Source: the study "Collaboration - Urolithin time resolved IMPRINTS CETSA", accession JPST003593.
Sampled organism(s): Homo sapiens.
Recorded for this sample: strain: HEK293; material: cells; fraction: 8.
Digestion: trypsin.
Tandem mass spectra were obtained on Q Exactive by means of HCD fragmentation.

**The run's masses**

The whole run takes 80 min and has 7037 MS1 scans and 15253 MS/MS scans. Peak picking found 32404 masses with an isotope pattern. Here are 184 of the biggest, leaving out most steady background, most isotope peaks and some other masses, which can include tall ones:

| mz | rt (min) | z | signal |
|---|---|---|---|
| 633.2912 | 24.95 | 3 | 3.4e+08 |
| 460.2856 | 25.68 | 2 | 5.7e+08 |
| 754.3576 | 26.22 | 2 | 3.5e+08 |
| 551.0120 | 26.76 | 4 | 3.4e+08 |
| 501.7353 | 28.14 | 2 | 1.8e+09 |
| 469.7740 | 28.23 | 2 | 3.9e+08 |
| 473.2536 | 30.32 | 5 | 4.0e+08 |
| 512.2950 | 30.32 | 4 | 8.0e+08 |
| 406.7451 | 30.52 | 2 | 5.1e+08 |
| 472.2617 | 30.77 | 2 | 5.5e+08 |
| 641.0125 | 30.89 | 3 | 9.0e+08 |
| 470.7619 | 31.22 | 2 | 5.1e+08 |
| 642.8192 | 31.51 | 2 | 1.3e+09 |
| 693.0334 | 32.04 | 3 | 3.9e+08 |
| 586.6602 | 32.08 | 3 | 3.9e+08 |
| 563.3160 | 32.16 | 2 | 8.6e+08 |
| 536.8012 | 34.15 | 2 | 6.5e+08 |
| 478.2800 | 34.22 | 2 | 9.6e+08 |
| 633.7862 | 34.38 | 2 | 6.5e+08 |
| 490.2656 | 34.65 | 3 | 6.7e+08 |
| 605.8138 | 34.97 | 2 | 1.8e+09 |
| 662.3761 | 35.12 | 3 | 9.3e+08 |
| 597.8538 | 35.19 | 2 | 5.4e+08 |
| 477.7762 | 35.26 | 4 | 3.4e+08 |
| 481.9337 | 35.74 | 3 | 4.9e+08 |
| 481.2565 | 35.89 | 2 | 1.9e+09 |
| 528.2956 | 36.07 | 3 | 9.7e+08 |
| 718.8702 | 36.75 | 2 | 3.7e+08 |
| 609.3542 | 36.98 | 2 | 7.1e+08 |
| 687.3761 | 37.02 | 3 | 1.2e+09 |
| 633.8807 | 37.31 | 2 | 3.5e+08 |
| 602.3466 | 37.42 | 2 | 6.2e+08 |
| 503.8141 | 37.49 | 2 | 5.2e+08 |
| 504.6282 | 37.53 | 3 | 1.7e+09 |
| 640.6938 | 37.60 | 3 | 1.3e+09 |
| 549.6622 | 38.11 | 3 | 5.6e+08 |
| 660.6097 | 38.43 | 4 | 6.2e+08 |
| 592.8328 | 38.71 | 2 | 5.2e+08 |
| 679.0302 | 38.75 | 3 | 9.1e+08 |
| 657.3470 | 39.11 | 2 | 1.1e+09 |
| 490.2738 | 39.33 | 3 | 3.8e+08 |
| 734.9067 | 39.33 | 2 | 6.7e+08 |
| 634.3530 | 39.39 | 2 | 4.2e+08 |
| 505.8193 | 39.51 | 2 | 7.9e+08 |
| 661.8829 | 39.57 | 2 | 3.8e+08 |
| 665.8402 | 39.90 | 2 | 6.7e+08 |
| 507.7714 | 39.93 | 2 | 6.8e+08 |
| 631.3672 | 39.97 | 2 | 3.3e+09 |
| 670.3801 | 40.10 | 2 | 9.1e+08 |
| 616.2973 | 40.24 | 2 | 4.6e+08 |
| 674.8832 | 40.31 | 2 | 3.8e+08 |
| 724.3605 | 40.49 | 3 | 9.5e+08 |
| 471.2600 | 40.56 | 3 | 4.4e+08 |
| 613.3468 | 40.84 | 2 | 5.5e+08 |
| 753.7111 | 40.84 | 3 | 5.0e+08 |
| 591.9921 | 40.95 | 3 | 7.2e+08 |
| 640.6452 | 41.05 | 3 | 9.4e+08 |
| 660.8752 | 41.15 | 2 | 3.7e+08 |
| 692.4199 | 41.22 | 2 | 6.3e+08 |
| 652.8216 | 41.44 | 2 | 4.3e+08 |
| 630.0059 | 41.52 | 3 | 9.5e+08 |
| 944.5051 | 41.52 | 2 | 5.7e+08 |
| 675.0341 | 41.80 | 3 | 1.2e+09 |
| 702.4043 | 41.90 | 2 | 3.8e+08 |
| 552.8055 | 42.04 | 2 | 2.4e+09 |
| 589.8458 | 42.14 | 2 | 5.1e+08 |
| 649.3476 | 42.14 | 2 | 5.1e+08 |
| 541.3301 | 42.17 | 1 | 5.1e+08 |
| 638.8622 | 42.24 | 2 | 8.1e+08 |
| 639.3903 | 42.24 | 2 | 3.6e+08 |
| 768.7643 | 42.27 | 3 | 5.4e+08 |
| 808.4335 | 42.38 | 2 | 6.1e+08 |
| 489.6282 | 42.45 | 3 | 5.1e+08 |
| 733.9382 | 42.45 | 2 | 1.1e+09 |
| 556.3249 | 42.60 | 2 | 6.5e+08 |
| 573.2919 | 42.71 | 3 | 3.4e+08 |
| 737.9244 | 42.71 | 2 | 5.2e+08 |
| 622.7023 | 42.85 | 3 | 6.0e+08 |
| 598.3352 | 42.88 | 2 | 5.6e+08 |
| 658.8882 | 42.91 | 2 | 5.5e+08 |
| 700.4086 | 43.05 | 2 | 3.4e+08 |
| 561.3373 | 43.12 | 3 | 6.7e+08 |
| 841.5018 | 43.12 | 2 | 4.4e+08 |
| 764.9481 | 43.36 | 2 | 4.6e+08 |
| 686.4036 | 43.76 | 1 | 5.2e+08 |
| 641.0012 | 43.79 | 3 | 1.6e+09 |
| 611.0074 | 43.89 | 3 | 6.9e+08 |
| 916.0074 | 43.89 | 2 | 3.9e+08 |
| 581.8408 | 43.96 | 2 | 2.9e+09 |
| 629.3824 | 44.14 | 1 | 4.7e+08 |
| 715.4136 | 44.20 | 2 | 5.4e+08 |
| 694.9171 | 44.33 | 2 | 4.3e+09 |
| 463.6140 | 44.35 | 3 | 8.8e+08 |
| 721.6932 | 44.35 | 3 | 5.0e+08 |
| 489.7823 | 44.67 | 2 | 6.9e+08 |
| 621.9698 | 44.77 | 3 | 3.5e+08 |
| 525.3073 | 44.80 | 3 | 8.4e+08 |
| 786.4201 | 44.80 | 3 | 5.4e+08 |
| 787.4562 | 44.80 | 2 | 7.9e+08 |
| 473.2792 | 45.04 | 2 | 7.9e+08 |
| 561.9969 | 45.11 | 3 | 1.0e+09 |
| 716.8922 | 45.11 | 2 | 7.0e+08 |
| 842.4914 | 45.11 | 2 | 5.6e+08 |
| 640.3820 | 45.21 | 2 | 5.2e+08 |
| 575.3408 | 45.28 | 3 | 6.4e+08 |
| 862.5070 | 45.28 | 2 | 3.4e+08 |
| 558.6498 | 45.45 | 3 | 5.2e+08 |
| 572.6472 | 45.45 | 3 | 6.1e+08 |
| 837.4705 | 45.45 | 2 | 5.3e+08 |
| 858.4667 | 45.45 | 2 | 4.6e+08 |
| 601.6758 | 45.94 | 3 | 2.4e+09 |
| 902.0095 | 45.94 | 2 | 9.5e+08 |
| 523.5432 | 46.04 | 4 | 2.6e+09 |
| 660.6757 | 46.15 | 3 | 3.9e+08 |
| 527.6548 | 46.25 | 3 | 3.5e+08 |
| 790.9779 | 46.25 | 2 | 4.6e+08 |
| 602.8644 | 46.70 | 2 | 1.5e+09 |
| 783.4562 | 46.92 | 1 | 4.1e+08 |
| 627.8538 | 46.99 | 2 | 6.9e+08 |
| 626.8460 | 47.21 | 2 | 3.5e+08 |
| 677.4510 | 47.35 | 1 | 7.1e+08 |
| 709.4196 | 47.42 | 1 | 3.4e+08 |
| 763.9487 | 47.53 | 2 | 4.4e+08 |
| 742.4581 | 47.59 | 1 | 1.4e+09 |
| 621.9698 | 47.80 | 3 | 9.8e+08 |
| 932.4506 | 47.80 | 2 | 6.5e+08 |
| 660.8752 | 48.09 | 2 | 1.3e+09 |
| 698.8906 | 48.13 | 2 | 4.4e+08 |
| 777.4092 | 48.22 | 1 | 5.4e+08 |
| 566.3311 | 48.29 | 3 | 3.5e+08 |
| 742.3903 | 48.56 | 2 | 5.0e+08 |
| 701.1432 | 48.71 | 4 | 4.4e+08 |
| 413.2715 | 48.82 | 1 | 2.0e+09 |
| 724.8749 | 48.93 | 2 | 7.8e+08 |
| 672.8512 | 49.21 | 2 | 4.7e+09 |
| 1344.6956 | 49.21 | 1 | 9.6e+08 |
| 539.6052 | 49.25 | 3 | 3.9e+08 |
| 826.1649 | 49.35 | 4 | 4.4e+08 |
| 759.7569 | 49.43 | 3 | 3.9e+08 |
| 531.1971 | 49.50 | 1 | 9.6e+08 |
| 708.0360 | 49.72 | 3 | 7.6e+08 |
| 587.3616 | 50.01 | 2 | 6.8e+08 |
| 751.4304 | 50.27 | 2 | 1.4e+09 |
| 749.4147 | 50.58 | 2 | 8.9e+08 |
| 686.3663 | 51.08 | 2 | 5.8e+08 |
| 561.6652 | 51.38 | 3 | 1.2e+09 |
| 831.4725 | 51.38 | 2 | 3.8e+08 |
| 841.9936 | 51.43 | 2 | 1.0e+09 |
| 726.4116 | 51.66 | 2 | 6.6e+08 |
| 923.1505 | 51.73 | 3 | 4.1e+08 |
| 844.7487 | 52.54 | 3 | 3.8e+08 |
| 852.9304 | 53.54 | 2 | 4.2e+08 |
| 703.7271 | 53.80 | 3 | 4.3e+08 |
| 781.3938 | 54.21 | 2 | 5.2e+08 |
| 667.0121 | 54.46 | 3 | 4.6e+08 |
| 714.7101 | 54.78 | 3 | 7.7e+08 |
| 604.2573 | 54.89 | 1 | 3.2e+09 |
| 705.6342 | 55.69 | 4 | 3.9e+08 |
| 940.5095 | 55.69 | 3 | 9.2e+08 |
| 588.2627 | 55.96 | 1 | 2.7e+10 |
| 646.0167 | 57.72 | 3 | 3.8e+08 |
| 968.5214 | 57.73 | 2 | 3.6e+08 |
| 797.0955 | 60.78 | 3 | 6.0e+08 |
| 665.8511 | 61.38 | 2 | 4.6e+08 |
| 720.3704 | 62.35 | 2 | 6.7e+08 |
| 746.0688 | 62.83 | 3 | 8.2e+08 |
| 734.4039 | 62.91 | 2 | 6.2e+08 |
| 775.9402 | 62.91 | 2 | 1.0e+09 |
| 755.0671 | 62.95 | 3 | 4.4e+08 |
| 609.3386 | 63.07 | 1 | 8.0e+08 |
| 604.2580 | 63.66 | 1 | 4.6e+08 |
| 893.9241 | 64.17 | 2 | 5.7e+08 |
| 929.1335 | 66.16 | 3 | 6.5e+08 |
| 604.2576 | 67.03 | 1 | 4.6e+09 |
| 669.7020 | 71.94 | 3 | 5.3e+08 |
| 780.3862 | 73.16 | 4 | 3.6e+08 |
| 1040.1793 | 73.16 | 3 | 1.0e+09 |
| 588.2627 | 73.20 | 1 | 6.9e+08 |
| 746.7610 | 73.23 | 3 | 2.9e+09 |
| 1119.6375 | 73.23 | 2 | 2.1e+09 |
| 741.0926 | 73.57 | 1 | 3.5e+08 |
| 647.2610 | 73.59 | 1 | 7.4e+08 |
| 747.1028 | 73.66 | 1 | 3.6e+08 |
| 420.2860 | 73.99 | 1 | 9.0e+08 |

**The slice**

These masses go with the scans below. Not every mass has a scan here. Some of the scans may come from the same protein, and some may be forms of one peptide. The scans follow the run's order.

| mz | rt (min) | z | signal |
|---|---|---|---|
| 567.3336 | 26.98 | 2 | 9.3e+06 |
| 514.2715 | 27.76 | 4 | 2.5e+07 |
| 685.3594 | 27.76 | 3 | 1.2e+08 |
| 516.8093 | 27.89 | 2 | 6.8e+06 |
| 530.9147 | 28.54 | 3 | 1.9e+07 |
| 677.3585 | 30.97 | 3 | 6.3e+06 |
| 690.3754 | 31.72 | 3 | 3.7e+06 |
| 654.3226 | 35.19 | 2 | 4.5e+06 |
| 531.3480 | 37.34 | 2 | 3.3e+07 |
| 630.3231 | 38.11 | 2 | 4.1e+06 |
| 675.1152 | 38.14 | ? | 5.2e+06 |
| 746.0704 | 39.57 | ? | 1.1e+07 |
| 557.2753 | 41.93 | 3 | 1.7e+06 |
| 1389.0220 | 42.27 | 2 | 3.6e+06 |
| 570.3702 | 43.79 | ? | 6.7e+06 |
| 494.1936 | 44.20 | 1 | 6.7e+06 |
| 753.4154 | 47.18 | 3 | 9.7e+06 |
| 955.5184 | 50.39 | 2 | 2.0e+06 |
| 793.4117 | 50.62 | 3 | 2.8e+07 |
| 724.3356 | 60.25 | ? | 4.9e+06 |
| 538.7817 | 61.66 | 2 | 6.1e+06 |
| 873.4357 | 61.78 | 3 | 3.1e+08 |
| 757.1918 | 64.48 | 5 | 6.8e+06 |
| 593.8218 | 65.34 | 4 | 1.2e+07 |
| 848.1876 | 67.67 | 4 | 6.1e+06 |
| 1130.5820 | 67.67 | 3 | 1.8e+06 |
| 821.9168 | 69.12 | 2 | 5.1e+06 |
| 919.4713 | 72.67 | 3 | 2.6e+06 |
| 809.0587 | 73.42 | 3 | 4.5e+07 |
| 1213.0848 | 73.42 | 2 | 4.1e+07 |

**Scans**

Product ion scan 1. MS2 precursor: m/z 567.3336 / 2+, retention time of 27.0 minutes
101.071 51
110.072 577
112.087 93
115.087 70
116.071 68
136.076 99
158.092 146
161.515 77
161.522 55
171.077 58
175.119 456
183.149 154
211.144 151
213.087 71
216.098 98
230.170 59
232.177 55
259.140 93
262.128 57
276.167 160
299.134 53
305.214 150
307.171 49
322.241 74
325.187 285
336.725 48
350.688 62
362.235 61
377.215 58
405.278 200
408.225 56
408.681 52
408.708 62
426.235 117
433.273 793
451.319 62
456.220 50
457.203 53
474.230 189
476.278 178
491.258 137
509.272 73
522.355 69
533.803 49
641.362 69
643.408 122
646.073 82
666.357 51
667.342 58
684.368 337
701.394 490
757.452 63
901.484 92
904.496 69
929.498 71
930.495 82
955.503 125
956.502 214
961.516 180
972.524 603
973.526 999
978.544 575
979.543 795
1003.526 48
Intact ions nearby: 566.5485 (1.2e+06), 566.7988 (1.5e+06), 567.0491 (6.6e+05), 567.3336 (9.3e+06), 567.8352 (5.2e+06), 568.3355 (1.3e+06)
Top hit: (tmtpro)-QPLNTTR
Certainty: secure
Other possibilities: nothing close
What each peak is: y1 = 175.119 | y2 = 276.167 | y3 = 377.215 | y4 = 491.258 | y6 = 701.394 | b1 = 433.273 | b3 = 643.408 | b4 = 757.452 | y1-17 = 158.092 | y2-17 = 259.140 | y4-17 = 474.230 | y6-17 = 684.368 | a1 = 405.278 | internal-PLN = 325.187 | internal-PLNT = 426.235 | immonium Q = 101.071 | immonium R-17 = 112.087 | cleaved tag = 305.214

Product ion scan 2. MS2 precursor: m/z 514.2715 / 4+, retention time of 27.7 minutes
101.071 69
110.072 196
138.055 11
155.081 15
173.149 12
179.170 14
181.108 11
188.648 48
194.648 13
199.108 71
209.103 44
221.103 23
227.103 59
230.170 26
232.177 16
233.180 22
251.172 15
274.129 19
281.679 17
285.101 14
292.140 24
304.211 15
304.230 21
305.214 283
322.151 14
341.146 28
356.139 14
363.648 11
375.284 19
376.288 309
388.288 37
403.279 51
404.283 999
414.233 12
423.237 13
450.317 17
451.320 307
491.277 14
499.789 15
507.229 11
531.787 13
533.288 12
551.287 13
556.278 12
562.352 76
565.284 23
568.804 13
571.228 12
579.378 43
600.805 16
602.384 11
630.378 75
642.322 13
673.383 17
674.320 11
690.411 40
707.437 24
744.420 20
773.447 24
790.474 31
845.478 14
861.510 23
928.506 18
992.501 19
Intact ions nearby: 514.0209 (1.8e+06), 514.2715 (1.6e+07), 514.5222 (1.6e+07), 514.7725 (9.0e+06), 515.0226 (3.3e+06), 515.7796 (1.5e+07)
Top hit: (tmtpro)-VPENTM(ox)HAM(ox)QQK(tmtpro)
Certainty: secure
Other possibilities: nothing close
What each peak is: y1 = 451.320 | y2 = 579.378 | y3 = 707.437 | y6(2+) = 531.787 | b1 = 404.283 | b3 = 630.378 | b4 = 744.420 | b6 = 992.501 | b7(2+) = 565.284 | b8(2+) = 600.805 | b9(2+) = 674.320 | y2-17 = 562.352 | y2-17(2+) = 281.679 | y3-17 = 690.411 | y4-64 = 790.474 | y5-64 = 861.510 | y6-64(2+) = 499.789 | b6-64 = 928.506 | b7-18(2+) = 556.278 | a1 = 376.288 | a3 = 602.384 | internal-HA-28 = 181.108 | internal-PE-28 = 199.108 | internal-HA = 209.103 | internal-PE = 227.103 | internal-M(ox)H = 285.101 | internal-PEN = 341.146 | internal-M(ox)HA = 356.139 | immonium Q = 101.071 | immonium H = 110.072 | cleaved tag = 305.214

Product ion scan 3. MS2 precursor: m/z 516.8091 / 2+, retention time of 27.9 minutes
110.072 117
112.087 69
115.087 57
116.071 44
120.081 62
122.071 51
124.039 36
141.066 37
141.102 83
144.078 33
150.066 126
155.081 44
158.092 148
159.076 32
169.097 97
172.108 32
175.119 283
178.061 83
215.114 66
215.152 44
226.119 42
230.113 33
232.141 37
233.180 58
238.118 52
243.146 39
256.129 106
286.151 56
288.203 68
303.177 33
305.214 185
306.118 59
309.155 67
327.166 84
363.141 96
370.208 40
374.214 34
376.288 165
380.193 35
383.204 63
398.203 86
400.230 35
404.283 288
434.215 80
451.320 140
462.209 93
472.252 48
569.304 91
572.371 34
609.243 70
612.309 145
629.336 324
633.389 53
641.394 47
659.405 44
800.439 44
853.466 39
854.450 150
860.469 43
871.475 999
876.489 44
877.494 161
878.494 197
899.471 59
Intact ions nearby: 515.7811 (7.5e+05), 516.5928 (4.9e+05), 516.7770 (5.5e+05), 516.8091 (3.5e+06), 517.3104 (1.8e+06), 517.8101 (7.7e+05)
Top hit: (tmtpro)-VPASAAGR
Certainty: secure
Other possibilities: nothing close
What each peak is: y1 = 175.119 | y2 = 232.141 | y3 = 303.177 | y4 = 374.214 | y7 = 629.336 | b1 = 404.283 | b3 = 572.371 | b4 = 659.405 | y1-17 = 158.092 | y2-17 = 215.114 | y3-17 = 286.151 | y7-17 = 612.309 | b4-18 = 641.394 | a1 = 376.288 | internal-ASA = 230.113 | internal-PAS-18 = 238.118 | internal-PAS = 256.129 | internal-PASA = 327.166 | internal-PASAA = 398.203 | immonium R-17 = 112.087 | cleaved tag = 305.214

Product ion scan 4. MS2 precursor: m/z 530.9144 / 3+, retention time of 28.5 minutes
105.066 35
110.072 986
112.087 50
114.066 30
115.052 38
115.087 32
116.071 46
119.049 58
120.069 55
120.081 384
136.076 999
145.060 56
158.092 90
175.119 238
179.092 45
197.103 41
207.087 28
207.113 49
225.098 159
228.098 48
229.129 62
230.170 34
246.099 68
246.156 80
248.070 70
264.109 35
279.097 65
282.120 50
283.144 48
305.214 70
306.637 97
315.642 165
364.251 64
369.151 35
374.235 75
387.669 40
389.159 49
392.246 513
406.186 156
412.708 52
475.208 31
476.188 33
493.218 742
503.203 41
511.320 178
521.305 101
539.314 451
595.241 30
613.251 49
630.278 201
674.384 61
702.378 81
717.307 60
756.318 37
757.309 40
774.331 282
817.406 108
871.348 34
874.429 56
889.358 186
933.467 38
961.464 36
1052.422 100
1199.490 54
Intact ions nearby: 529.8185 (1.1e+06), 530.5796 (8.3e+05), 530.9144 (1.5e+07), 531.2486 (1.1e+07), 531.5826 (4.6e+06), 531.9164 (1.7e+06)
Top hit: (tmtpro)-SFYDGSHSC(cam)AR
Certainty: secure
Other possibilities: nothing close
What each peak is: y1 = 175.119 | y2 = 246.156 | y3 = 406.186 | y4 = 493.218 | y5 = 630.278 | y5(2+) = 315.642 | y6 = 717.307 | y7 = 774.331 | y7(2+) = 387.669 | y8 = 889.358 | y9 = 1052.422 | y10 = 1199.490 | b1 = 392.246 | b2 = 539.314 | b3 = 702.378 | b4 = 817.406 | b5 = 874.429 | b6 = 961.464 | y1-17 = 158.092 | y2-17 = 229.129 | y3-17 = 389.159 | y4-18 = 475.208 | y4-17 = 476.188 | y5-17 = 613.251 | y5-18(2+) = 306.637 | y7-18 = 756.318 | y7-17 = 757.309 | y8-18 = 871.348 | b2-18 = 521.305 | a1 = 364.251 | a2 = 511.320 | a3 = 674.384 | a6 = 933.467 | internal-GS = 145.060 | internal-SH-28 = 197.103 | internal-SH-18 = 207.087 | internal-SH = 225.098 | internal-SC(cam) = 248.070 | internal-GSH-18 = 264.109 | internal-YD = 279.097 | internal-GSH = 282.120 | internal-GSHS = 369.151 | immonium H = 110.072 | immonium R-17 = 112.087 | immonium F = 120.081 | immonium Y = 136.076 | cleaved tag = 305.214

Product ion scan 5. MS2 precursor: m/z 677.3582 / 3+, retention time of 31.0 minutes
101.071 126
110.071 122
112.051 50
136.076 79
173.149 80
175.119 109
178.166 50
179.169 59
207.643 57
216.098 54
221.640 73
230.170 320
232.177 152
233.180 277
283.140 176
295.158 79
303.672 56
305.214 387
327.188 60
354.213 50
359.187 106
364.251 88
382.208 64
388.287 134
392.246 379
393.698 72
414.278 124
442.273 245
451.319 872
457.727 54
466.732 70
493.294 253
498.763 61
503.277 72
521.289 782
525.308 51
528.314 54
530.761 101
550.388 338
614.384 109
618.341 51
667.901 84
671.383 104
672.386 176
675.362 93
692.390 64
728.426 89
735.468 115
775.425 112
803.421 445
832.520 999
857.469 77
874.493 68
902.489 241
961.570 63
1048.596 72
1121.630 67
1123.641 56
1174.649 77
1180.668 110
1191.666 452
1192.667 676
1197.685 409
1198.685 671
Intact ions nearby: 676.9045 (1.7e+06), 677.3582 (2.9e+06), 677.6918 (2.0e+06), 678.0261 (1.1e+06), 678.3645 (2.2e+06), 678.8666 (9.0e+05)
Top hit: (tmtpro)-HM(ox)QSQQLENYK(tmtpro)
Certainty: secure
Other possibilities: nothing close
What each peak is: y1 = 451.319 | y2 = 614.384 | y3 = 728.426 | y4 = 857.469 | b1 = 442.273 | b1(2+) = 221.640 | b2(2+) = 295.158 | b3(2+) = 359.187 | b5(2+) = 466.732 | b6(2+) = 530.761 | b2-64 = 525.308 | b4-18(2+) = 393.698 | b5-18(2+) = 457.727 | a1 = 414.278 | immonium Q = 101.071 | immonium H = 110.071 | immonium Y = 136.076 | cleaved tag = 305.214
Likely interfering peptide: (tmtpro)-SEPGQVK(tmtpro), 2+, precursor 676.90. Ions: b2 = 521.289 | y2 = 550.388 | b3 = 618.341 | b4 = 675.362 | y4 = 735.468 | b5 = 803.421 | y5 = 832.520 | b6 = 902.489

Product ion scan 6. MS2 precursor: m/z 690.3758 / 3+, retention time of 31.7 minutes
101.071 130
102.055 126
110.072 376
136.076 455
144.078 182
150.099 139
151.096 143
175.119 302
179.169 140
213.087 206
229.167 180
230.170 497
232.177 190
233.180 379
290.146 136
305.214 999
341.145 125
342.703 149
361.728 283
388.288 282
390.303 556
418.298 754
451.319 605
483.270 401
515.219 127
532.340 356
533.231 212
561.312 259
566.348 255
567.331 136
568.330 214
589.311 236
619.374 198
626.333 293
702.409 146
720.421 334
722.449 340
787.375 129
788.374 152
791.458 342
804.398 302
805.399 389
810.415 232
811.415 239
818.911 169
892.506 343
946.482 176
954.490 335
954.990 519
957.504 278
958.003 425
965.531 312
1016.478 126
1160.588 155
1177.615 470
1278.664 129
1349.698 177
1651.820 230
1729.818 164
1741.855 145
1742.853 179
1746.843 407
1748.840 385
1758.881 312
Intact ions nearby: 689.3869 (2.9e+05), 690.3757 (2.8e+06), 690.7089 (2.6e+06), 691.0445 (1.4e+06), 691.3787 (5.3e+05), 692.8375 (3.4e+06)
Top hit: (tmtpro)-INSTATPDQDRDK(tmtpro)
Certainty: secure
Other possibilities: nothing close
What each peak is: y1 = 451.319 | y2 = 566.348 | y3 = 722.449 | y3(2+) = 361.728 | y5 = 965.531 | y5(2+) = 483.270 | y7 = 1177.615 | y7(2+) = 589.311 | y8 = 1278.664 | y9 = 1349.698 | y12 = 1651.820 | b1 = 418.298 | b2 = 532.340 | b3 = 619.374 | b4 = 720.421 | b5 = 791.458 | b6 = 892.506 | y7-17 = 1160.588 | b4-18 = 702.409 | a1 = 390.303 | internal-PDQ = 341.145 | internal-DQDR = 515.219 | immonium Q = 101.071 | cleaved tag = 305.214

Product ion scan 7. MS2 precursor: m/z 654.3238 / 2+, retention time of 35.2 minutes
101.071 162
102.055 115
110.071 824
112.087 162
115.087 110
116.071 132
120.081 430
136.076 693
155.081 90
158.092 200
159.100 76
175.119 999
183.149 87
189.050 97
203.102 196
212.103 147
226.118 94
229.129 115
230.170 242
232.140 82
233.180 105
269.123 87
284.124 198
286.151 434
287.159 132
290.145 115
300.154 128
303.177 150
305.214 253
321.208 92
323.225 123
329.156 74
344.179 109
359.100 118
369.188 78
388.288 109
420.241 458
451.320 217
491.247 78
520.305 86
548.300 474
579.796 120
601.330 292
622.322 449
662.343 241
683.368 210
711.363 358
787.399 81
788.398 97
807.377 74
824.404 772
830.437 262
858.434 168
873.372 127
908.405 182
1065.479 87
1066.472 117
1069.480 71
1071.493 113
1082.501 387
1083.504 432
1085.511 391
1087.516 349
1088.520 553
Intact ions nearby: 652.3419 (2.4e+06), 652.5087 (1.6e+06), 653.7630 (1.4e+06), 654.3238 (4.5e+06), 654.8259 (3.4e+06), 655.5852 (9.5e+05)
Top hit: (tmtpro)-DQYFM(ox)QR
Certainty: probable
Other possibilities: nothing close
What each peak is: y1 = 175.119 | y2 = 303.177 | b1 = 420.241 | b2 = 548.300 | b3 = 711.363 | b4 = 858.434 | y1-17 = 158.092 | y2-17 = 286.151 | y6-64 = 824.404 | a2 = 520.305 | a3 = 683.368 | a4 = 830.437 | precursor-64(2+) = 622.322 | immonium Q = 101.071 | immonium R-17 = 112.087 | immonium F = 120.081 | immonium Y = 136.076 | cleaved tag = 305.214

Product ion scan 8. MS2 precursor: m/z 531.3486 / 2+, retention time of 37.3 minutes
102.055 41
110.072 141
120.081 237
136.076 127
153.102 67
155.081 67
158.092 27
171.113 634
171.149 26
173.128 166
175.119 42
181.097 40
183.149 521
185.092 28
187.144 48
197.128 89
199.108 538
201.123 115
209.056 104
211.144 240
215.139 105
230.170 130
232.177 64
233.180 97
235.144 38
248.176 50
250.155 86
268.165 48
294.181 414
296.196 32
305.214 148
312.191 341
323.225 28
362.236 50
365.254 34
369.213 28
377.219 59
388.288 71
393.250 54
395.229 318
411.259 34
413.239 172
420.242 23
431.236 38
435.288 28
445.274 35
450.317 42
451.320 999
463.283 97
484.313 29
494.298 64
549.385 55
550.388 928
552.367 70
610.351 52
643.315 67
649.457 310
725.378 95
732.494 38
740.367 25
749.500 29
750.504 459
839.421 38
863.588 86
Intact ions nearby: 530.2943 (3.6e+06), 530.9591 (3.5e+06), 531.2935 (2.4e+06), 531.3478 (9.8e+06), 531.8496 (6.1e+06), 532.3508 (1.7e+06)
Top hit: TPITVVK(tmtpro)
Certainty: secure
Other possibilities: nothing close
What each peak is: y1 = 451.320 | y2 = 550.388 | y3 = 649.457 | y4 = 750.504 | y5 = 863.588 | b2 = 199.108 | b3 = 312.191 | b4 = 413.239 | y4-18 = 732.494 | b2-18 = 181.097 | b3-18 = 294.181 | b4-18 = 395.229 | b5-18 = 494.298 | a2 = 171.113 | internal-TV-28 = 173.128 | internal-PI-28 = 183.149 | internal-IT-28 = 187.144 | internal-IT-18 = 197.128 | internal-TV = 201.123 | internal-PI = 211.144 | internal-IT = 215.139 | internal-PITV = 411.259 | cleaved tag = 305.214

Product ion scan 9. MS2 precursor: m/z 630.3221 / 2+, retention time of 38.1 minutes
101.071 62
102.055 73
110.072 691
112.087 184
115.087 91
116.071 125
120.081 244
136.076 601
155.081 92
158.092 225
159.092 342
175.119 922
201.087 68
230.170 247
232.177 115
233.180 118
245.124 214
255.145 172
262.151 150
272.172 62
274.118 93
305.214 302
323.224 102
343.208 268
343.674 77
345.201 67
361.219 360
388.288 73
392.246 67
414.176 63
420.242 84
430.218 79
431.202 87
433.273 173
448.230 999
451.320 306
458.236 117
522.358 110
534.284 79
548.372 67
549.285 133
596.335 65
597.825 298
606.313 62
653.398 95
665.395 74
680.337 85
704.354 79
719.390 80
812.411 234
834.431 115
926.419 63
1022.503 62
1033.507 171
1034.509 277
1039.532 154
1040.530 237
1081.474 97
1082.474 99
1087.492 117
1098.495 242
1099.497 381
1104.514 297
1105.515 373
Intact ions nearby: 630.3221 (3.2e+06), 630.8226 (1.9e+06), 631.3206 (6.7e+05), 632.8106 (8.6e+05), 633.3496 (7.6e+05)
Top hit: (tmtpro)-QYTDWSR
Certainty: secure
Other possibilities: nothing close
What each peak is: y1 = 175.119 | y2 = 262.151 | y3 = 448.230 | b1 = 433.273 | b2 = 596.335 | b4 = 812.411 | y1-17 = 158.092 | y2-17 = 245.124 | y3-18 = 430.218 | y3-17 = 431.202 | immonium Q = 101.071 | immonium R-17 = 112.087 | immonium Y = 136.076 | immonium W = 159.092 | cleaved tag = 305.214

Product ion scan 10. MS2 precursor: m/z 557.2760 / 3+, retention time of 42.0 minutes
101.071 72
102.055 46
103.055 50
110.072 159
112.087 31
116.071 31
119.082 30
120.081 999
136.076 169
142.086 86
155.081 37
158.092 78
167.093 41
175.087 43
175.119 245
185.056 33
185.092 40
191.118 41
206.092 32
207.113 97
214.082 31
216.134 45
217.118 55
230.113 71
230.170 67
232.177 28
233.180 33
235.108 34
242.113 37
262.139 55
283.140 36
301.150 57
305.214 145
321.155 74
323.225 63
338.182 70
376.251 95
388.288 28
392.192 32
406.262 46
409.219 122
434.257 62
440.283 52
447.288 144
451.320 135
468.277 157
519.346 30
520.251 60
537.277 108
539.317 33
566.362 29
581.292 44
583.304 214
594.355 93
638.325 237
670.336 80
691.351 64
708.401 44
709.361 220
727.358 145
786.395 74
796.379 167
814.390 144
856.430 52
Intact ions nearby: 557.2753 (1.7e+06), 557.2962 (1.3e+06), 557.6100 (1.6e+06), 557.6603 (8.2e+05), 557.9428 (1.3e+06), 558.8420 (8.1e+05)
Top hit: (tmtpro)-YDSGSFATQAYR
Certainty: secure
Other possibilities: nothing close
What each peak is: y1 = 175.119 | y2 = 338.182 | y3 = 409.219 | y4 = 537.277 | y5 = 638.325 | y6 = 709.361 | y7 = 856.430 | b1 = 468.277 | b2 = 583.304 | b3 = 670.336 | b4 = 727.358 | b5 = 814.390 | y1-17 = 158.092 | y2-17 = 321.155 | y3-17 = 392.192 | y4-17 = 520.251 | y6-18 = 691.351 | b5-18 = 796.379 | a1 = 440.283 | a5 = 786.395 | internal-SF-28 = 207.113 | internal-TQ = 230.113 | internal-SF = 235.108 | internal-ATQ-18 = 283.140 | internal-ATQ = 301.150 | immonium Q = 101.071 | immonium R-17 = 112.087 | immonium F = 120.081 | immonium Y = 136.076 | cleaved tag = 305.214

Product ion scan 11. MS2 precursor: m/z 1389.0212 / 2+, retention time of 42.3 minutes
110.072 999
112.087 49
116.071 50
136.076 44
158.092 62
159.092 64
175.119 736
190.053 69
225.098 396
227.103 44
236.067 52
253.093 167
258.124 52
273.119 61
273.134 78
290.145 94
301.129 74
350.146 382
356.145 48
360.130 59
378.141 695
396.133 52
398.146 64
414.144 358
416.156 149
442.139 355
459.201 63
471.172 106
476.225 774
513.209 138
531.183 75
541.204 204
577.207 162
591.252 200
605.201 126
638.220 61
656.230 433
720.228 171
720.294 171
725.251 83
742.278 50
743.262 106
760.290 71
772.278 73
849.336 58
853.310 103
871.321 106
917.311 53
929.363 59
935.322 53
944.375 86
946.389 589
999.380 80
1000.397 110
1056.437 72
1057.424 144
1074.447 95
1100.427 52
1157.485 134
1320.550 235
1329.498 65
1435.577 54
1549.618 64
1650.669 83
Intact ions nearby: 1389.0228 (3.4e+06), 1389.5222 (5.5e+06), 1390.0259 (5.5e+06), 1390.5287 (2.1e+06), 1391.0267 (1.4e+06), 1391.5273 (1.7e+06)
Top hit: (ac)-M(ox)DHYDSQQTNDYM(ox)QPEEDWDR
Certainty: secure
Other possibilities: nothing close
What each peak is: y1 = 175.119 | y2 = 290.145 | y3 = 476.225 | y4 = 591.252 | y5 = 720.294 | y6 = 849.336 | y7 = 946.389 | y8 = 1074.447 | b1 = 190.053 | b3 = 442.139 | b4 = 605.201 | b5 = 720.228 | b7 = 935.322 | y1-17 = 158.092 | y2-17 = 273.119 | y3-17 = 459.201 | y7-17 = 929.363 | y8-18 = 1056.437 | y8-17 = 1057.424 | y9-64 = 1157.485 | y10-64 = 1320.550 | y11-64 = 1435.577 | y12-64 = 1549.618 | y13-64 = 1650.669 | b3-64 = 378.141 | b4-64 = 541.204 | b5-64 = 656.230 | b6-64 = 743.262 | b7-64 = 871.321 | b7-18 = 917.311 | b8-64 = 999.380 | b9-64 = 1100.427 | b11-64 = 1329.498 | a3 = 414.144 | a4 = 577.207 | internal-DH-28 = 225.098 | internal-PE = 227.103 | internal-DH = 253.093 | internal-HY-28 = 273.134 | internal-HY = 301.129 | internal-PEE = 356.145 | internal-DHY = 416.156 | internal-PEED = 471.172 | internal-DHYD = 531.183 | internal-PEEDWD = 772.278 | immonium H = 110.072 | immonium R-17 = 112.087 | immonium Y = 136.076 | immonium W = 159.092

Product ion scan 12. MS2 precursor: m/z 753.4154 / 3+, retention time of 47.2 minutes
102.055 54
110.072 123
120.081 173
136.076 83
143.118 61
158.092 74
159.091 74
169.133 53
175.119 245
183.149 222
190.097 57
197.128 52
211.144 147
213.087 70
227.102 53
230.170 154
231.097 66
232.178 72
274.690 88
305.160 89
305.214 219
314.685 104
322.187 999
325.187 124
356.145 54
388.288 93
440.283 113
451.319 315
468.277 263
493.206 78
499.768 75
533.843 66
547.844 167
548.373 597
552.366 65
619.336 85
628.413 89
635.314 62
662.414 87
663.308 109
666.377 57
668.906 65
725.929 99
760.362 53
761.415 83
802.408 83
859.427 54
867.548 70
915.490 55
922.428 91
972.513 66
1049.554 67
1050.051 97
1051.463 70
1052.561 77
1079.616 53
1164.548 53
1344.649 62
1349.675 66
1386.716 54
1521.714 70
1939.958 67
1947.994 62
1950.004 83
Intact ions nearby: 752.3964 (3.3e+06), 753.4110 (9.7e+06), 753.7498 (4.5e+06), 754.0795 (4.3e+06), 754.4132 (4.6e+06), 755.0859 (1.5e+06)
Top hit: (tmtpro)-K(tmtpro)AGTQIENIEEDFR
Certainty: secure
Other possibilities: nothing close
What each peak is: y1 = 175.119 | y2 = 322.187 | y7 = 922.428 | y8 = 1051.463 | y9 = 1164.548 | y13 = 1521.714 | b5(2+) = 547.844 | b7(2+) = 668.906 | b8(2+) = 725.929 | y1-17 = 158.092 | y2-17 = 305.160 | immonium E = 102.055 | immonium F = 120.081 | cleaved tag = 305.214

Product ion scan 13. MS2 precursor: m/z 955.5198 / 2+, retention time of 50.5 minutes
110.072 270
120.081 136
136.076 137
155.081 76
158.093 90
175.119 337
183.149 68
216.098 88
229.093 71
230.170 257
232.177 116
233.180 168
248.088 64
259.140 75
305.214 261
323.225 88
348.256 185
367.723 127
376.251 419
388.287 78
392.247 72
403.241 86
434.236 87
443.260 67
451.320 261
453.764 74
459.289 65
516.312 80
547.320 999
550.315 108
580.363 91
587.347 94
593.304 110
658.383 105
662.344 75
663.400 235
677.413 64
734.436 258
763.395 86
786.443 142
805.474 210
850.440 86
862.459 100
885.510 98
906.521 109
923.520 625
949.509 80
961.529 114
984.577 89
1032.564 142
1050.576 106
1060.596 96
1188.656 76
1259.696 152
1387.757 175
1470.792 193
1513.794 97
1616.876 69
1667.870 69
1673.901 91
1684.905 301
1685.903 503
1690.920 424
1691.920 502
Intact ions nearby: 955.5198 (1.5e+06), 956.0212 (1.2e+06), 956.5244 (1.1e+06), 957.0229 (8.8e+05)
Top hit: (tmtpro)-AM(ox)GAAQVVVTDLSATR
Certainty: secure
Other possibilities: nothing close
What each peak is: y1 = 175.119 | y4 = 434.236 | y5 = 547.320 | y6 = 662.344 | y7 = 763.395 | y8 = 862.459 | y9 = 961.529 | y10 = 1060.596 | y11 = 1188.656 | y12 = 1259.696 | y14 = 1387.757 | b1 = 376.251 | b6 = 850.440 | b7 = 949.509 | y1-17 = 158.093 | y2-17 = 259.140 | y15-64 = 1470.792 | b2-64 = 459.289 | b3-64 = 516.312 | b4-64 = 587.347 | b5-64 = 658.383 | b6-64 = 786.443 | b7-64 = 885.510 | b8-64 = 984.577 | b14-18 = 1616.876 | a1 = 348.256 | precursor-64(2+) = 923.520 | cleaved tag = 305.214

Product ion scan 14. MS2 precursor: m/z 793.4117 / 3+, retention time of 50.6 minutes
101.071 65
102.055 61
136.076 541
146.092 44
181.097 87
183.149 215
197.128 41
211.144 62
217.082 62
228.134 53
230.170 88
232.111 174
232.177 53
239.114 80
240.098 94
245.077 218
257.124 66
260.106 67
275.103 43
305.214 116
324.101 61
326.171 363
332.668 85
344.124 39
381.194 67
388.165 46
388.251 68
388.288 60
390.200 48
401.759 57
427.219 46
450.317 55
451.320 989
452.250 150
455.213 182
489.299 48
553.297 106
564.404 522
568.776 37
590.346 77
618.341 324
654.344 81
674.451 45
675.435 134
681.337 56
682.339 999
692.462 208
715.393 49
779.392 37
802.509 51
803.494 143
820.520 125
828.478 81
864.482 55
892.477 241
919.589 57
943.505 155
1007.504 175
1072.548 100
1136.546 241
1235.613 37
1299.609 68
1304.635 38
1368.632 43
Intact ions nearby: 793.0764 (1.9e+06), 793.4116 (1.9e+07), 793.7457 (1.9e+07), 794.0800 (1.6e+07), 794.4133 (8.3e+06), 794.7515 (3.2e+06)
Top hit: (tmtpro)-M(ox)TEPIDEYC(cam)VQQLK(tmtpro)
Certainty: secure
Other possibilities: nothing close
What each peak is: y1 = 451.320 | y2 = 564.404 | y3 = 692.462 | y4 = 820.520 | y5 = 919.589 | b1 = 452.250 | b2 = 553.297 | b3 = 682.339 | b4 = 779.392 | b5 = 892.477 | b6 = 1007.504 | b7 = 1136.546 | b8 = 1299.609 | y3-18 = 674.451 | y3-17 = 675.435 | y4-18 = 802.509 | y4-17 = 803.494 | b2-64 = 489.299 | b3-64 = 618.341 | b4-64 = 715.393 | b5-64 = 828.478 | b6-64 = 943.505 | b7-64 = 1072.548 | b8-64 = 1235.613 | a3 = 654.344 | a5 = 864.482 | internal-PI-28 = 183.149 | internal-PI = 211.144 | internal-DE-28 = 217.082 | internal-VQ = 228.134 | internal-C(cam)V-28 = 232.111 | internal-DE = 245.077 | internal-QQ = 257.124 | internal-C(cam)V = 260.106 | internal-YC(cam) = 324.101 | internal-PID = 326.171 | internal-C(cam)VQ = 388.165 | internal-EPID = 455.213 | immonium Q = 101.071 | immonium E = 102.055 | immonium Y = 136.076 | cleaved tag = 305.214

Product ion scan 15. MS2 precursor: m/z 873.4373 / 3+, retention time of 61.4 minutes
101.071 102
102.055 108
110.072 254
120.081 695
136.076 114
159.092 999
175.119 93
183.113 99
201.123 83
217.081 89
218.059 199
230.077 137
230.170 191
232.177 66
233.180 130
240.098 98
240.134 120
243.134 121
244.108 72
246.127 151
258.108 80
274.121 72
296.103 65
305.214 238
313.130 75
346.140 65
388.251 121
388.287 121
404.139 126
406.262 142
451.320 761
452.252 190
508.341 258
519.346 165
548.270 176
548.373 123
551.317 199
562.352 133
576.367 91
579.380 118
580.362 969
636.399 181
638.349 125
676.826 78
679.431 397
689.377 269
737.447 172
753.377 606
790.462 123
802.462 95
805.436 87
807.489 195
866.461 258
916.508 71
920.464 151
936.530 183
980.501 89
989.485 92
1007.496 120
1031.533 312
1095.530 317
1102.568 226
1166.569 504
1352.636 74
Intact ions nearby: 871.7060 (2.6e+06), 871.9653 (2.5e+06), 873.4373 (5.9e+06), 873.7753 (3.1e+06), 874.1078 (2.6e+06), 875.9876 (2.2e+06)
Top hit: (tmtpro)-M(ox)VSDINN(deam)AWGC(cam)LEQVEK(tmtpro)
Certainty: probable
Other possibilities: nothing close
What each peak is: y1 = 451.320 | y2 = 580.362 | y3 = 679.431 | y4 = 807.489 | y5 = 936.530 | b1 = 452.252 | b2 = 551.317 | b3 = 638.349 | b4 = 753.377 | b5 = 866.461 | b6 = 980.501 | b7 = 1095.530 | b8 = 1166.569 | b9 = 1352.636 | y2-18 = 562.352 | y4-17 = 790.462 | b4-64 = 689.377 | b5-64 = 802.462 | b6-64 = 916.508 | b7-64 = 1031.533 | b8-64 = 1102.568 | internal-GC(cam) = 218.059 | internal-NN(deam) = 230.077 | internal-EQ-18 = 240.098 | internal-LE = 243.134 | internal-WG = 244.108 | internal-C(cam)L-28 = 246.127 | internal-EQ = 258.108 | internal-C(cam)L = 274.121 | internal-WGC(cam) = 404.139 | immonium Q = 101.071 | immonium E = 102.055 | immonium W = 159.092 | cleaved tag = 305.214

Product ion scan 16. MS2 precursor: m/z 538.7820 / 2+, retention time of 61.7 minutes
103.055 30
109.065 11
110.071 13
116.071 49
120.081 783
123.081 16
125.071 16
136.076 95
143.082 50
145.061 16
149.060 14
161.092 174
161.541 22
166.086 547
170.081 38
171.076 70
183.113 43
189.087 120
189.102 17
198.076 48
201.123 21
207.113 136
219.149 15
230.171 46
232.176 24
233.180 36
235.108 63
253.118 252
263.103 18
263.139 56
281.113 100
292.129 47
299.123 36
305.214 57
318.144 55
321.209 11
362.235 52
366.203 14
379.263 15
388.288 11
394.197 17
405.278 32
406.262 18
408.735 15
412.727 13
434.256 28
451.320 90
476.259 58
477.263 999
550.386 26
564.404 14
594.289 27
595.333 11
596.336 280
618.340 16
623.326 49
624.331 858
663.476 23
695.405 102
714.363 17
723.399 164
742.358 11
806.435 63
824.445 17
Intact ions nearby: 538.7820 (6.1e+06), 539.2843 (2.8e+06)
Top hit: (tmtpro)-GDFVTSF
Certainty: secure
Other possibilities: nothing close
What each peak is: y1 = 166.086 | y2 = 253.118 | b1 = 362.235 | b2 = 477.263 | b3 = 624.331 | b4 = 723.399 | b5 = 824.445 | y2-18 = 235.108 | b5-18 = 806.435 | a3 = 596.336 | a4 = 695.405 | internal-TS-28 = 161.092 | internal-TS-18 = 171.076 | internal-VT-18 = 183.113 | internal-TS = 189.087 | internal-VT = 201.123 | internal-DF = 263.103 | immonium F = 120.081 | cleaved tag = 305.214

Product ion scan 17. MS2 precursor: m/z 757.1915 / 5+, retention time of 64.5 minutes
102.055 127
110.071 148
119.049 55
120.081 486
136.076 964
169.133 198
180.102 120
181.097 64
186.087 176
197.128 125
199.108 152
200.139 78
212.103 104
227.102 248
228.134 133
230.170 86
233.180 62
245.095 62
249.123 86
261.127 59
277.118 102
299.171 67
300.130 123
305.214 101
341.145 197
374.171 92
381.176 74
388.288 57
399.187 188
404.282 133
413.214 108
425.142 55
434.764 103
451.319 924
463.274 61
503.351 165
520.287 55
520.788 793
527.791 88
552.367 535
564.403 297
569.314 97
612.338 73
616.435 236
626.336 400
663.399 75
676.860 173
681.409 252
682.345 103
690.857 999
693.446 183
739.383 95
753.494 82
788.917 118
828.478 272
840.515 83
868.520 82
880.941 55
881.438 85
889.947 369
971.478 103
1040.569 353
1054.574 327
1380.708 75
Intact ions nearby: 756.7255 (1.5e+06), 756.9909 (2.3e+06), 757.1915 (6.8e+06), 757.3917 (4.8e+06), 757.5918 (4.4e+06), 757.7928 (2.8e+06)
Top hit: (tmtpro)-VVLHDGDPNEPVSDYINANIIM(ox)PEFETK(tmtpro) at M+1
Certainty: secure
Other possibilities: nothing close
What each peak is: y1 = 451.319 | y2 = 552.367 | y3 = 681.409 | y4 = 828.478 | y6 = 1054.574 | y6(2+) = 527.791 | b1 = 404.282 | b2 = 503.351 | b3 = 616.435 | b4 = 753.494 | b5 = 868.520 | b5(2+) = 434.764 | b6(2+) = 463.274 | b7 = 1040.569 | b7(2+) = 520.788 | b8(2+) = 569.314 | b9(2+) = 626.336 | b10 = 1380.708 | b10(2+) = 690.857 | b11(2+) = 739.383 | b12(2+) = 788.917 | b14(2+) = 889.947 | b15(2+) = 971.478 | y3-18 = 663.399 | b10-17(2+) = 682.345 | b14-18(2+) = 880.941 | b14-17(2+) = 881.438 | internal-PV-28 = 169.133 | internal-NA = 186.087 | internal-PV = 197.128 | internal-EP-28 = 199.108 | internal-IN-28 = 200.139 | internal-PN = 212.103 | internal-EP = 227.102 | internal-IN = 228.134 | internal-M(ox)P = 245.095 | internal-EF-28 = 249.123 | internal-IM(ox) = 261.127 | internal-EF = 277.118 | internal-INA = 299.171 | internal-NAN = 300.130 | internal-PNE = 341.145 | internal-PEF = 374.171 | internal-PVSD = 399.187 | internal-INAN = 413.214 | internal-HDGD = 425.142 | immonium E = 102.055 | immonium H = 110.071 | immonium F = 120.081 | immonium Y = 136.076 | cleaved tag = 305.214

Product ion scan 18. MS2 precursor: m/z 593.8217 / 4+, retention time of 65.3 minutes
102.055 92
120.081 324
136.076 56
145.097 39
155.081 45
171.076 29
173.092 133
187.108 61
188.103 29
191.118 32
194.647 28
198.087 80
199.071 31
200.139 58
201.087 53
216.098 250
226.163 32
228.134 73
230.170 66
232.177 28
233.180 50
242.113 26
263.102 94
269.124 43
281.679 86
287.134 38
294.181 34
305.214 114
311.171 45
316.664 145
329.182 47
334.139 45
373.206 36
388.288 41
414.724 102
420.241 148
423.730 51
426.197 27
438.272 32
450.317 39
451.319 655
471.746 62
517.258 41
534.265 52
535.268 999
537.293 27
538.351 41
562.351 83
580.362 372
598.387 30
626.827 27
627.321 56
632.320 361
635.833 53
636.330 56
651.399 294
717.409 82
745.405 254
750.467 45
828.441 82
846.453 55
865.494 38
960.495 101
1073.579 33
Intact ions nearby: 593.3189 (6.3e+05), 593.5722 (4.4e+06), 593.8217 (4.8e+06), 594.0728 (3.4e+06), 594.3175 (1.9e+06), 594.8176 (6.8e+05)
Top hit: (tmtpro)-DDPLTNLNTAFDVAEK(tmtpro) at M+1
Certainty: secure
Other possibilities: nothing close
What each peak is: y1 = 451.319 | y1(2+) = 226.163 | y2 = 580.362 | y3 = 651.399 | y4 = 750.467 | y5 = 865.494 | b1 = 420.241 | b2 = 535.268 | b3 = 632.320 | b4 = 745.405 | b5 = 846.453 | b6 = 960.495 | b7 = 1073.579 | y2-18 = 562.351 | y2-18(2+) = 281.679 | b2-18 = 517.258 | b5-18 = 828.441 | a4 = 717.409 | internal-TA-28 = 145.097 | internal-TA-18 = 155.081 | internal-TA = 173.092 | internal-TN-28 = 188.103 | internal-TN-18 = 198.087 | internal-NL-28 = 200.139 | internal-AE = 201.087 | internal-TN = 216.098 | internal-NL = 228.134 | internal-FD = 263.102 | internal-NTA-18 = 269.124 | internal-NTA = 287.134 | internal-LTN-18 = 311.171 | internal-LTN = 329.182 | internal-AFD = 334.139 | immonium E = 102.055 | immonium F = 120.081 | cleaved tag = 305.214

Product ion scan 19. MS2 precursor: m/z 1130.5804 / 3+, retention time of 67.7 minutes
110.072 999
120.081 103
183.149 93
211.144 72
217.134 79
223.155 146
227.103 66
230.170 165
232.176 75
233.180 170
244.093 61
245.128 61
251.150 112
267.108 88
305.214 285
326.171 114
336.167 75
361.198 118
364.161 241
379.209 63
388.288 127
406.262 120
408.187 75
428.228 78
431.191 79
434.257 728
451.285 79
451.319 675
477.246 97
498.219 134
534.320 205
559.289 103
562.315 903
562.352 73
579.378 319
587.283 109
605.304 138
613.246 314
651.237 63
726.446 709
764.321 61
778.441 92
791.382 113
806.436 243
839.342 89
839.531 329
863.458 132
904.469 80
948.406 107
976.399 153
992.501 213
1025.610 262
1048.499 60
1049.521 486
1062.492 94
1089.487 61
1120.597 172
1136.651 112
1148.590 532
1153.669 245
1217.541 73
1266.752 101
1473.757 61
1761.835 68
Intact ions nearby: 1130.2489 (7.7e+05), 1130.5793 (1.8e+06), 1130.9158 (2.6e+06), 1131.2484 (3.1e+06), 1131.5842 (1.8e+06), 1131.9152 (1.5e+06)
Top hit: (tmtpro)-EQPFGEGVPLDGDDPEHIQWIFQK(tmtpro)
Certainty: secure
Other possibilities: nothing close
What each peak is: y1 = 451.319 | y2 = 579.378 | y3 = 726.446 | y4 = 839.531 | y5 = 1025.610 | y6 = 1153.669 | y7 = 1266.752 | b1 = 434.257 | b2 = 562.315 | b4 = 806.436 | b5 = 863.458 | b6 = 992.501 | b7 = 1049.521 | b8 = 1148.590 | b11 = 1473.757 | b17(2+) = 1062.492 | y2-17 = 562.352 | y6-17 = 1136.651 | a1 = 406.262 | a2 = 534.320 | a4 = 778.441 | a8 = 1120.597 | internal-PL-28 = 183.149 | internal-PL = 211.144 | internal-PF-28 = 217.134 | internal-HI-28 = 223.155 | internal-PE = 227.103 | internal-GEG = 244.093 | internal-PF = 245.128 | internal-HI = 251.150 | internal-EH = 267.108 | internal-PLD = 326.171 | internal-PEH = 364.161 | internal-HIQ = 379.209 | internal-IQW = 428.228 | internal-PFGE = 431.191 | internal-PEHI = 477.246 | internal-PLDGD = 498.219 | internal-PFGEGV = 587.283 | internal-PEHIQ = 605.304 | internal-PLDGDD = 613.246 | internal-PEHIQW = 791.382 | immonium H = 110.072 | immonium F = 120.081 | cleaved tag = 305.214

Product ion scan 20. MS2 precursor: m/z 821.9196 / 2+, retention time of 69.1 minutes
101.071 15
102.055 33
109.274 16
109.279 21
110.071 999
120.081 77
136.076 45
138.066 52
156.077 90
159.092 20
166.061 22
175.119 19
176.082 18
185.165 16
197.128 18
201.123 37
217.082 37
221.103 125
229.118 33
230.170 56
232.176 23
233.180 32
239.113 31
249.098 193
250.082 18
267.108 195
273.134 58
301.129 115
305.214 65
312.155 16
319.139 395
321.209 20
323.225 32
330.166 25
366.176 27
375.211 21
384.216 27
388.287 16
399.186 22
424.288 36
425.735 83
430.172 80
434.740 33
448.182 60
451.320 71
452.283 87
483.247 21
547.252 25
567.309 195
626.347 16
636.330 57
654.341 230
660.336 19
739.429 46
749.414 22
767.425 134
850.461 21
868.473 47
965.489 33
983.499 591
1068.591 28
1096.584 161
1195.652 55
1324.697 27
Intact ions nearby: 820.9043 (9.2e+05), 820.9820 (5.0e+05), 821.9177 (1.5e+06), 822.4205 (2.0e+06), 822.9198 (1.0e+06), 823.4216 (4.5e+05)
Top hit: (tmtpro)-FDSLTDLVEHY
Certainty: secure
Other possibilities: nothing close
What each peak is: y2 = 319.139 | y3 = 448.182 | y4 = 547.252 | y5 = 660.336 | b1 = 452.283 | b2 = 567.309 | b3 = 654.341 | b4 = 767.425 | b5 = 868.473 | b6 = 983.499 | b7 = 1096.584 | b8 = 1195.652 | b9 = 1324.697 | y2-18 = 301.129 | y3-18 = 430.172 | b3-18 = 636.330 | b4-18 = 749.414 | b5-18 = 850.461 | b6-18 = 965.489 | a1 = 424.288 | a3 = 626.347 | a4 = 739.429 | a7 = 1068.591 | internal-SL = 201.123 | internal-TD = 217.082 | internal-DL = 229.118 | internal-EH-28 = 239.113 | internal-EH-18 = 249.098 | internal-EH = 267.108 | internal-LTD-18 = 312.155 | internal-LTD = 330.166 | internal-VEH = 366.176 | immonium E = 102.055 | immonium H = 110.071 | immonium F = 120.081 | immonium Y = 136.076 | cleaved tag = 305.214

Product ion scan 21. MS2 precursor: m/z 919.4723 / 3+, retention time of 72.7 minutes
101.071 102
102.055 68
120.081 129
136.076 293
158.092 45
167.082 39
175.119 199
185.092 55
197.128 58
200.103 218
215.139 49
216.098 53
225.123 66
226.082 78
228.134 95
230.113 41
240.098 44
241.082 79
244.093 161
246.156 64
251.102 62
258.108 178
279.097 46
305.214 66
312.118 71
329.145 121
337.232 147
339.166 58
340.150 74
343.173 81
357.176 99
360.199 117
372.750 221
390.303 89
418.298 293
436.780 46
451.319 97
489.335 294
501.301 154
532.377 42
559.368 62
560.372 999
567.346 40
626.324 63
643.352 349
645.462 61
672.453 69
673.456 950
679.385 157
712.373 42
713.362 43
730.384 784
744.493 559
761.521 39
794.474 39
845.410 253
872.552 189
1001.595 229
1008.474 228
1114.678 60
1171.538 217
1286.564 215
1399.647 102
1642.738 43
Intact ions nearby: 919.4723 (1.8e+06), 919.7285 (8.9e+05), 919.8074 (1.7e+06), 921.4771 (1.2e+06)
Top hit: (tmtpro)-IAAIAQELNELDYYDSPSVNAR
Certainty: secure
Other possibilities: nothing close
What each peak is: y1 = 175.119 | y2 = 246.156 | y3 = 360.199 | y6 = 643.352 | y7 = 730.384 | y8 = 845.410 | y9 = 1008.474 | y10 = 1171.538 | y11 = 1286.564 | y12 = 1399.647 | y14 = 1642.738 | b1 = 418.298 | b2 = 489.335 | b3 = 560.372 | b4 = 673.456 | b5 = 744.493 | b6 = 872.552 | b7 = 1001.595 | b8 = 1114.678 | y1-17 = 158.092 | y3-17 = 343.173 | y6-17 = 626.324 | y7-18 = 712.373 | y7-17 = 713.362 | a1 = 390.303 | a3 = 532.377 | a4 = 645.462 | internal-SP-18 = 167.082 | internal-SP = 185.092 | internal-AQ = 200.103 | internal-NE-28 = 216.098 | internal-NE-18 = 226.082 | internal-LN = 228.134 | internal-QE-28 = 230.113 | internal-QE-18 = 240.098 | internal-NE = 244.093 | internal-DY-28 = 251.102 | internal-QE = 258.108 | internal-DY = 279.097 | internal-AQE = 329.145 | internal-ELN-18 = 339.166 | internal-ELN = 357.176 | immonium Q = 101.071 | immonium E = 102.055 | immonium Y = 136.076 | cleaved tag = 305.214

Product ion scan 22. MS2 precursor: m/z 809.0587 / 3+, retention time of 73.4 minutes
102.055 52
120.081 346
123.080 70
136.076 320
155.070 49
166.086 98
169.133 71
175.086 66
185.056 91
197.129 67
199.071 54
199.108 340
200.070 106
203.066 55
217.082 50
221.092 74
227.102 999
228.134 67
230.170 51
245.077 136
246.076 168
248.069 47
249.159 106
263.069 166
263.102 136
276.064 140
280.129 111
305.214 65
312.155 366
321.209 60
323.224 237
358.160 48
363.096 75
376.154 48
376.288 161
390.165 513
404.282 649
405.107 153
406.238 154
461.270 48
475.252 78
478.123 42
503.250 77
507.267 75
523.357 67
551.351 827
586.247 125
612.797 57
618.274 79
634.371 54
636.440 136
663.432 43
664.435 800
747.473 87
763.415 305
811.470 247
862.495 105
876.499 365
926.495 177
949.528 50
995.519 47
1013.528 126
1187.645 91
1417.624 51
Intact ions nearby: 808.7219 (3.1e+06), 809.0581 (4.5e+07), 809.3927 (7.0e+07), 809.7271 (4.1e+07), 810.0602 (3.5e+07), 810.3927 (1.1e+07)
Top hit: (tmtpro)-VFIM(ox)DSC(cam)DELIPEYLNF
Certainty: secure
Other possibilities: nothing close
What each peak is: y1 = 166.086 | y2 = 280.129 | b1 = 404.282 | b2 = 551.351 | b3 = 664.435 | b4 = 811.470 | b5 = 926.495 | b6 = 1013.528 | b9 = 1417.624 | y2-17 = 263.102 | b4-64 = 747.473 | b5-64 = 862.495 | b6-64 = 949.528 | b6-18 = 995.519 | a1 = 376.288 | a2 = 523.357 | a3 = 636.440 | internal-DS-18 = 185.056 | internal-PE-28 = 199.108 | internal-DS = 203.066 | internal-DE-28 = 217.082 | internal-PE = 227.102 | internal-LN = 228.134 | internal-DE = 245.077 | internal-SC(cam) = 248.069 | internal-M(ox)D = 263.069 | internal-C(cam)D = 276.064 | internal-DEL = 358.160 | internal-DSC(cam) = 363.096 | internal-IM(ox)D = 376.154 | internal-PEY = 390.165 | internal-C(cam)DE = 405.107 | internal-DSC(cam)D = 478.123 | internal-IPEY = 503.250 | immonium E = 102.055 | immonium F = 120.081 | immonium Y = 136.076 | cleaved tag = 305.214

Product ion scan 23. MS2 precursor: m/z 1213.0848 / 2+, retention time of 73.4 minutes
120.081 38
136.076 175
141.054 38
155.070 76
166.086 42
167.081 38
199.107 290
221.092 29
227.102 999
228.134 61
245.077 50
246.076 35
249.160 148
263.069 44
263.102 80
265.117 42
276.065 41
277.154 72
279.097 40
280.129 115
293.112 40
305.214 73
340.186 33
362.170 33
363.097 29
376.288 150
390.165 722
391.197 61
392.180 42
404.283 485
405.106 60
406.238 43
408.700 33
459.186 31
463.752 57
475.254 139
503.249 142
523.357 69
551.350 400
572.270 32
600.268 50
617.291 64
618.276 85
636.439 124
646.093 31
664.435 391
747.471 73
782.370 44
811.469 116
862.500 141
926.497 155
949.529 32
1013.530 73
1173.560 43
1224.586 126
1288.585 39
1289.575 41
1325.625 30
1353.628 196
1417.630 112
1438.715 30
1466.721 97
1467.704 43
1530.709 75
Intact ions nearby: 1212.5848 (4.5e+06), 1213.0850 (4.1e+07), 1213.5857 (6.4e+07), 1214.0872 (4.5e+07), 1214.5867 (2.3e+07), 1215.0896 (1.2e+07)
The same neutral mass as scan 22, at another charge and at about the same time. Recurring here: scan 22's b2, b3, b4, b5, b6, b9, y1 and y2.
Top hit: (tmtpro)-VFIM(ox)DSC(cam)DELIPEYLNF
Certainty: secure
Other possibilities: nothing close
What each peak is: y1 = 166.086 | y2 = 280.129 | y6 = 782.370 | b1 = 404.283 | b2 = 551.350 | b3 = 664.435 | b4 = 811.469 | b5 = 926.497 | b6 = 1013.530 | b7 = 1173.560 | b8 = 1288.585 | b9 = 1417.630 | b10 = 1530.709 | y2-17 = 263.102 | b4-64 = 747.471 | b5-64 = 862.500 | b6-64 = 949.529 | b8-64 = 1224.586 | b9-64 = 1353.628 | b10-64 = 1466.721 | a1 = 376.288 | a2 = 523.357 | a3 = 636.439 | internal-IPE = 340.186 | internal-DSC(cam) = 363.097 | internal-PEY = 390.165 | internal-YLN = 391.197 | internal-C(cam)DE = 405.106 | internal-IPEY = 503.249 | internal-PEYLN = 617.291 | immonium F = 120.081 | immonium Y = 136.076 | cleaved tag = 305.214

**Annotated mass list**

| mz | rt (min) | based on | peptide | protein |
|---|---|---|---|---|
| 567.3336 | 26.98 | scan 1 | (tmtpro)-QPLNTTR | PTPN11 |
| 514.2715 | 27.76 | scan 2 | (tmtpro)-VPENTM(ox)HAM(ox)QQK(tmtpro) | ACTN1 |
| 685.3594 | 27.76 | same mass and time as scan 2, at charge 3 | (tmtpro)-VPENTM(ox)HAM(ox)QQK(tmtpro) | ACTN1 |
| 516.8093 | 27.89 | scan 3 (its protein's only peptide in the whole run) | (tmtpro)-VPASAAGR | IGF2BP1 (rests on one peptide) |
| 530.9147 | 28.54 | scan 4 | (tmtpro)-SFYDGSHSC(cam)AR | MTAP |
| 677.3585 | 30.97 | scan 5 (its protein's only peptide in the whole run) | (tmtpro)-HM(ox)QSQQLENYK(tmtpro) | DTNBP1 (rests on one peptide) |
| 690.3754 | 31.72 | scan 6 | (tmtpro)-INSTATPDQDRDK(tmtpro) | SLK |
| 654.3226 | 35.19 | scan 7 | (tmtpro)-DQYFM(ox)QR | SLK |
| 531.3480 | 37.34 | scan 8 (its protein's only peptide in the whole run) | TPITVVK(tmtpro) | GSN (rests on one peptide) |
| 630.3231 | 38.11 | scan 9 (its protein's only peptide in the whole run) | (tmtpro)-QYTDWSR | UTP4 (rests on one peptide) |
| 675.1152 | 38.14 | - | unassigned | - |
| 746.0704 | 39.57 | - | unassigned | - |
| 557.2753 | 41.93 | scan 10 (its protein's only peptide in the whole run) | (tmtpro)-YDSGSFATQAYR | KIAA1191 (rests on one peptide) |
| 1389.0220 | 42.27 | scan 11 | (ac)-M(ox)DHYDSQQTNDYM(ox)QPEEDWDR | ACTN1 |
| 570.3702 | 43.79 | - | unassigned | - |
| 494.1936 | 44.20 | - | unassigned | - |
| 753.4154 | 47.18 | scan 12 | (tmtpro)-K(tmtpro)AGTQIENIEEDFR | ACTN1 (or a close relative) |
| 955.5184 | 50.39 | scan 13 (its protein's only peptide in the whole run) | (tmtpro)-AM(ox)GAAQVVVTDLSATR | SORD (rests on one peptide) |
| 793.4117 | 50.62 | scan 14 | (tmtpro)-M(ox)TEPIDEYC(cam)VQQLK(tmtpro) | HSP90AB1 (or a close relative) |
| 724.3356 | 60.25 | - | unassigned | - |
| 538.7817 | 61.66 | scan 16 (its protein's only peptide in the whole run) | (tmtpro)-GDFVTSF | PTGR2 (rests on one peptide) |
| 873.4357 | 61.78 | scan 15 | (tmtpro)-M(ox)VSDINN(deam)AWGC(cam)LEQVEK(tmtpro) | ACTN1 |
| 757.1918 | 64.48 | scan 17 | (tmtpro)-VVLHDGDPNEPVSDYINANIIM(ox)PEFETK(tmtpro) at M+1 | PTPN11 |
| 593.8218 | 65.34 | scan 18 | (tmtpro)-DDPLTNLNTAFDVAEK(tmtpro) at M+1 | ACTN1 |
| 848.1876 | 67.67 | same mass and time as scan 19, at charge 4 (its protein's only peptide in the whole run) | (tmtpro)-EQPFGEGVPLDGDDPEHIQWIFQK(tmtpro) | UBA3 (rests on one peptide) |
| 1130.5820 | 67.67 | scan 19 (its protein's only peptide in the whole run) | (tmtpro)-EQPFGEGVPLDGDDPEHIQWIFQK(tmtpro) | UBA3 (rests on one peptide) |
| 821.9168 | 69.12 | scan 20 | (tmtpro)-FDSLTDLVEHY | PTPN11 |
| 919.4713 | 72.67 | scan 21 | (tmtpro)-IAAIAQELNELDYYDSPSVNAR | ACTN1 |
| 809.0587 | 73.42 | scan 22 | (tmtpro)-VFIM(ox)DSC(cam)DELIPEYLNF | HSP90AB1 (or a close relative) |
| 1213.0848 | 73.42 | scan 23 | (tmtpro)-VFIM(ox)DSC(cam)DELIPEYLNF | HSP90AB1 (or a close relative) |

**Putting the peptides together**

- Scans 1, 17 and 20: 3 peptides of Tyrosine-protein phosphatase non-receptor type 11 (PTPN11, Q06124). These scans cover residues 187-197, 214-220 and 290-317 of its 593 residues.
- Scans 2, 11, 12, 15, 18 and 21: 6 peptides of Alpha-actinin-1 (ACTN1, P12814). These scans cover residues 1-21, 47-60, 199-214, 301-312, 360-376 and 454-475 of its 892 residues. 1 of the peptides could also come from a close relative.
- Scans 6 and 7: 2 peptides of STE20-like serine/threonine-protein kinase (SLK, Q9H2G2). These scans cover residues 1029-1035 and 1092-1104 of its 1235 residues.
- Scans 14, 22 and 23: 2 peptides of Heat shock protein HSP 90-beta (HSP90AB1, P08238). These scans cover residues 360-376 and 513-526 of its 724 residues. Each could also come from a close relative.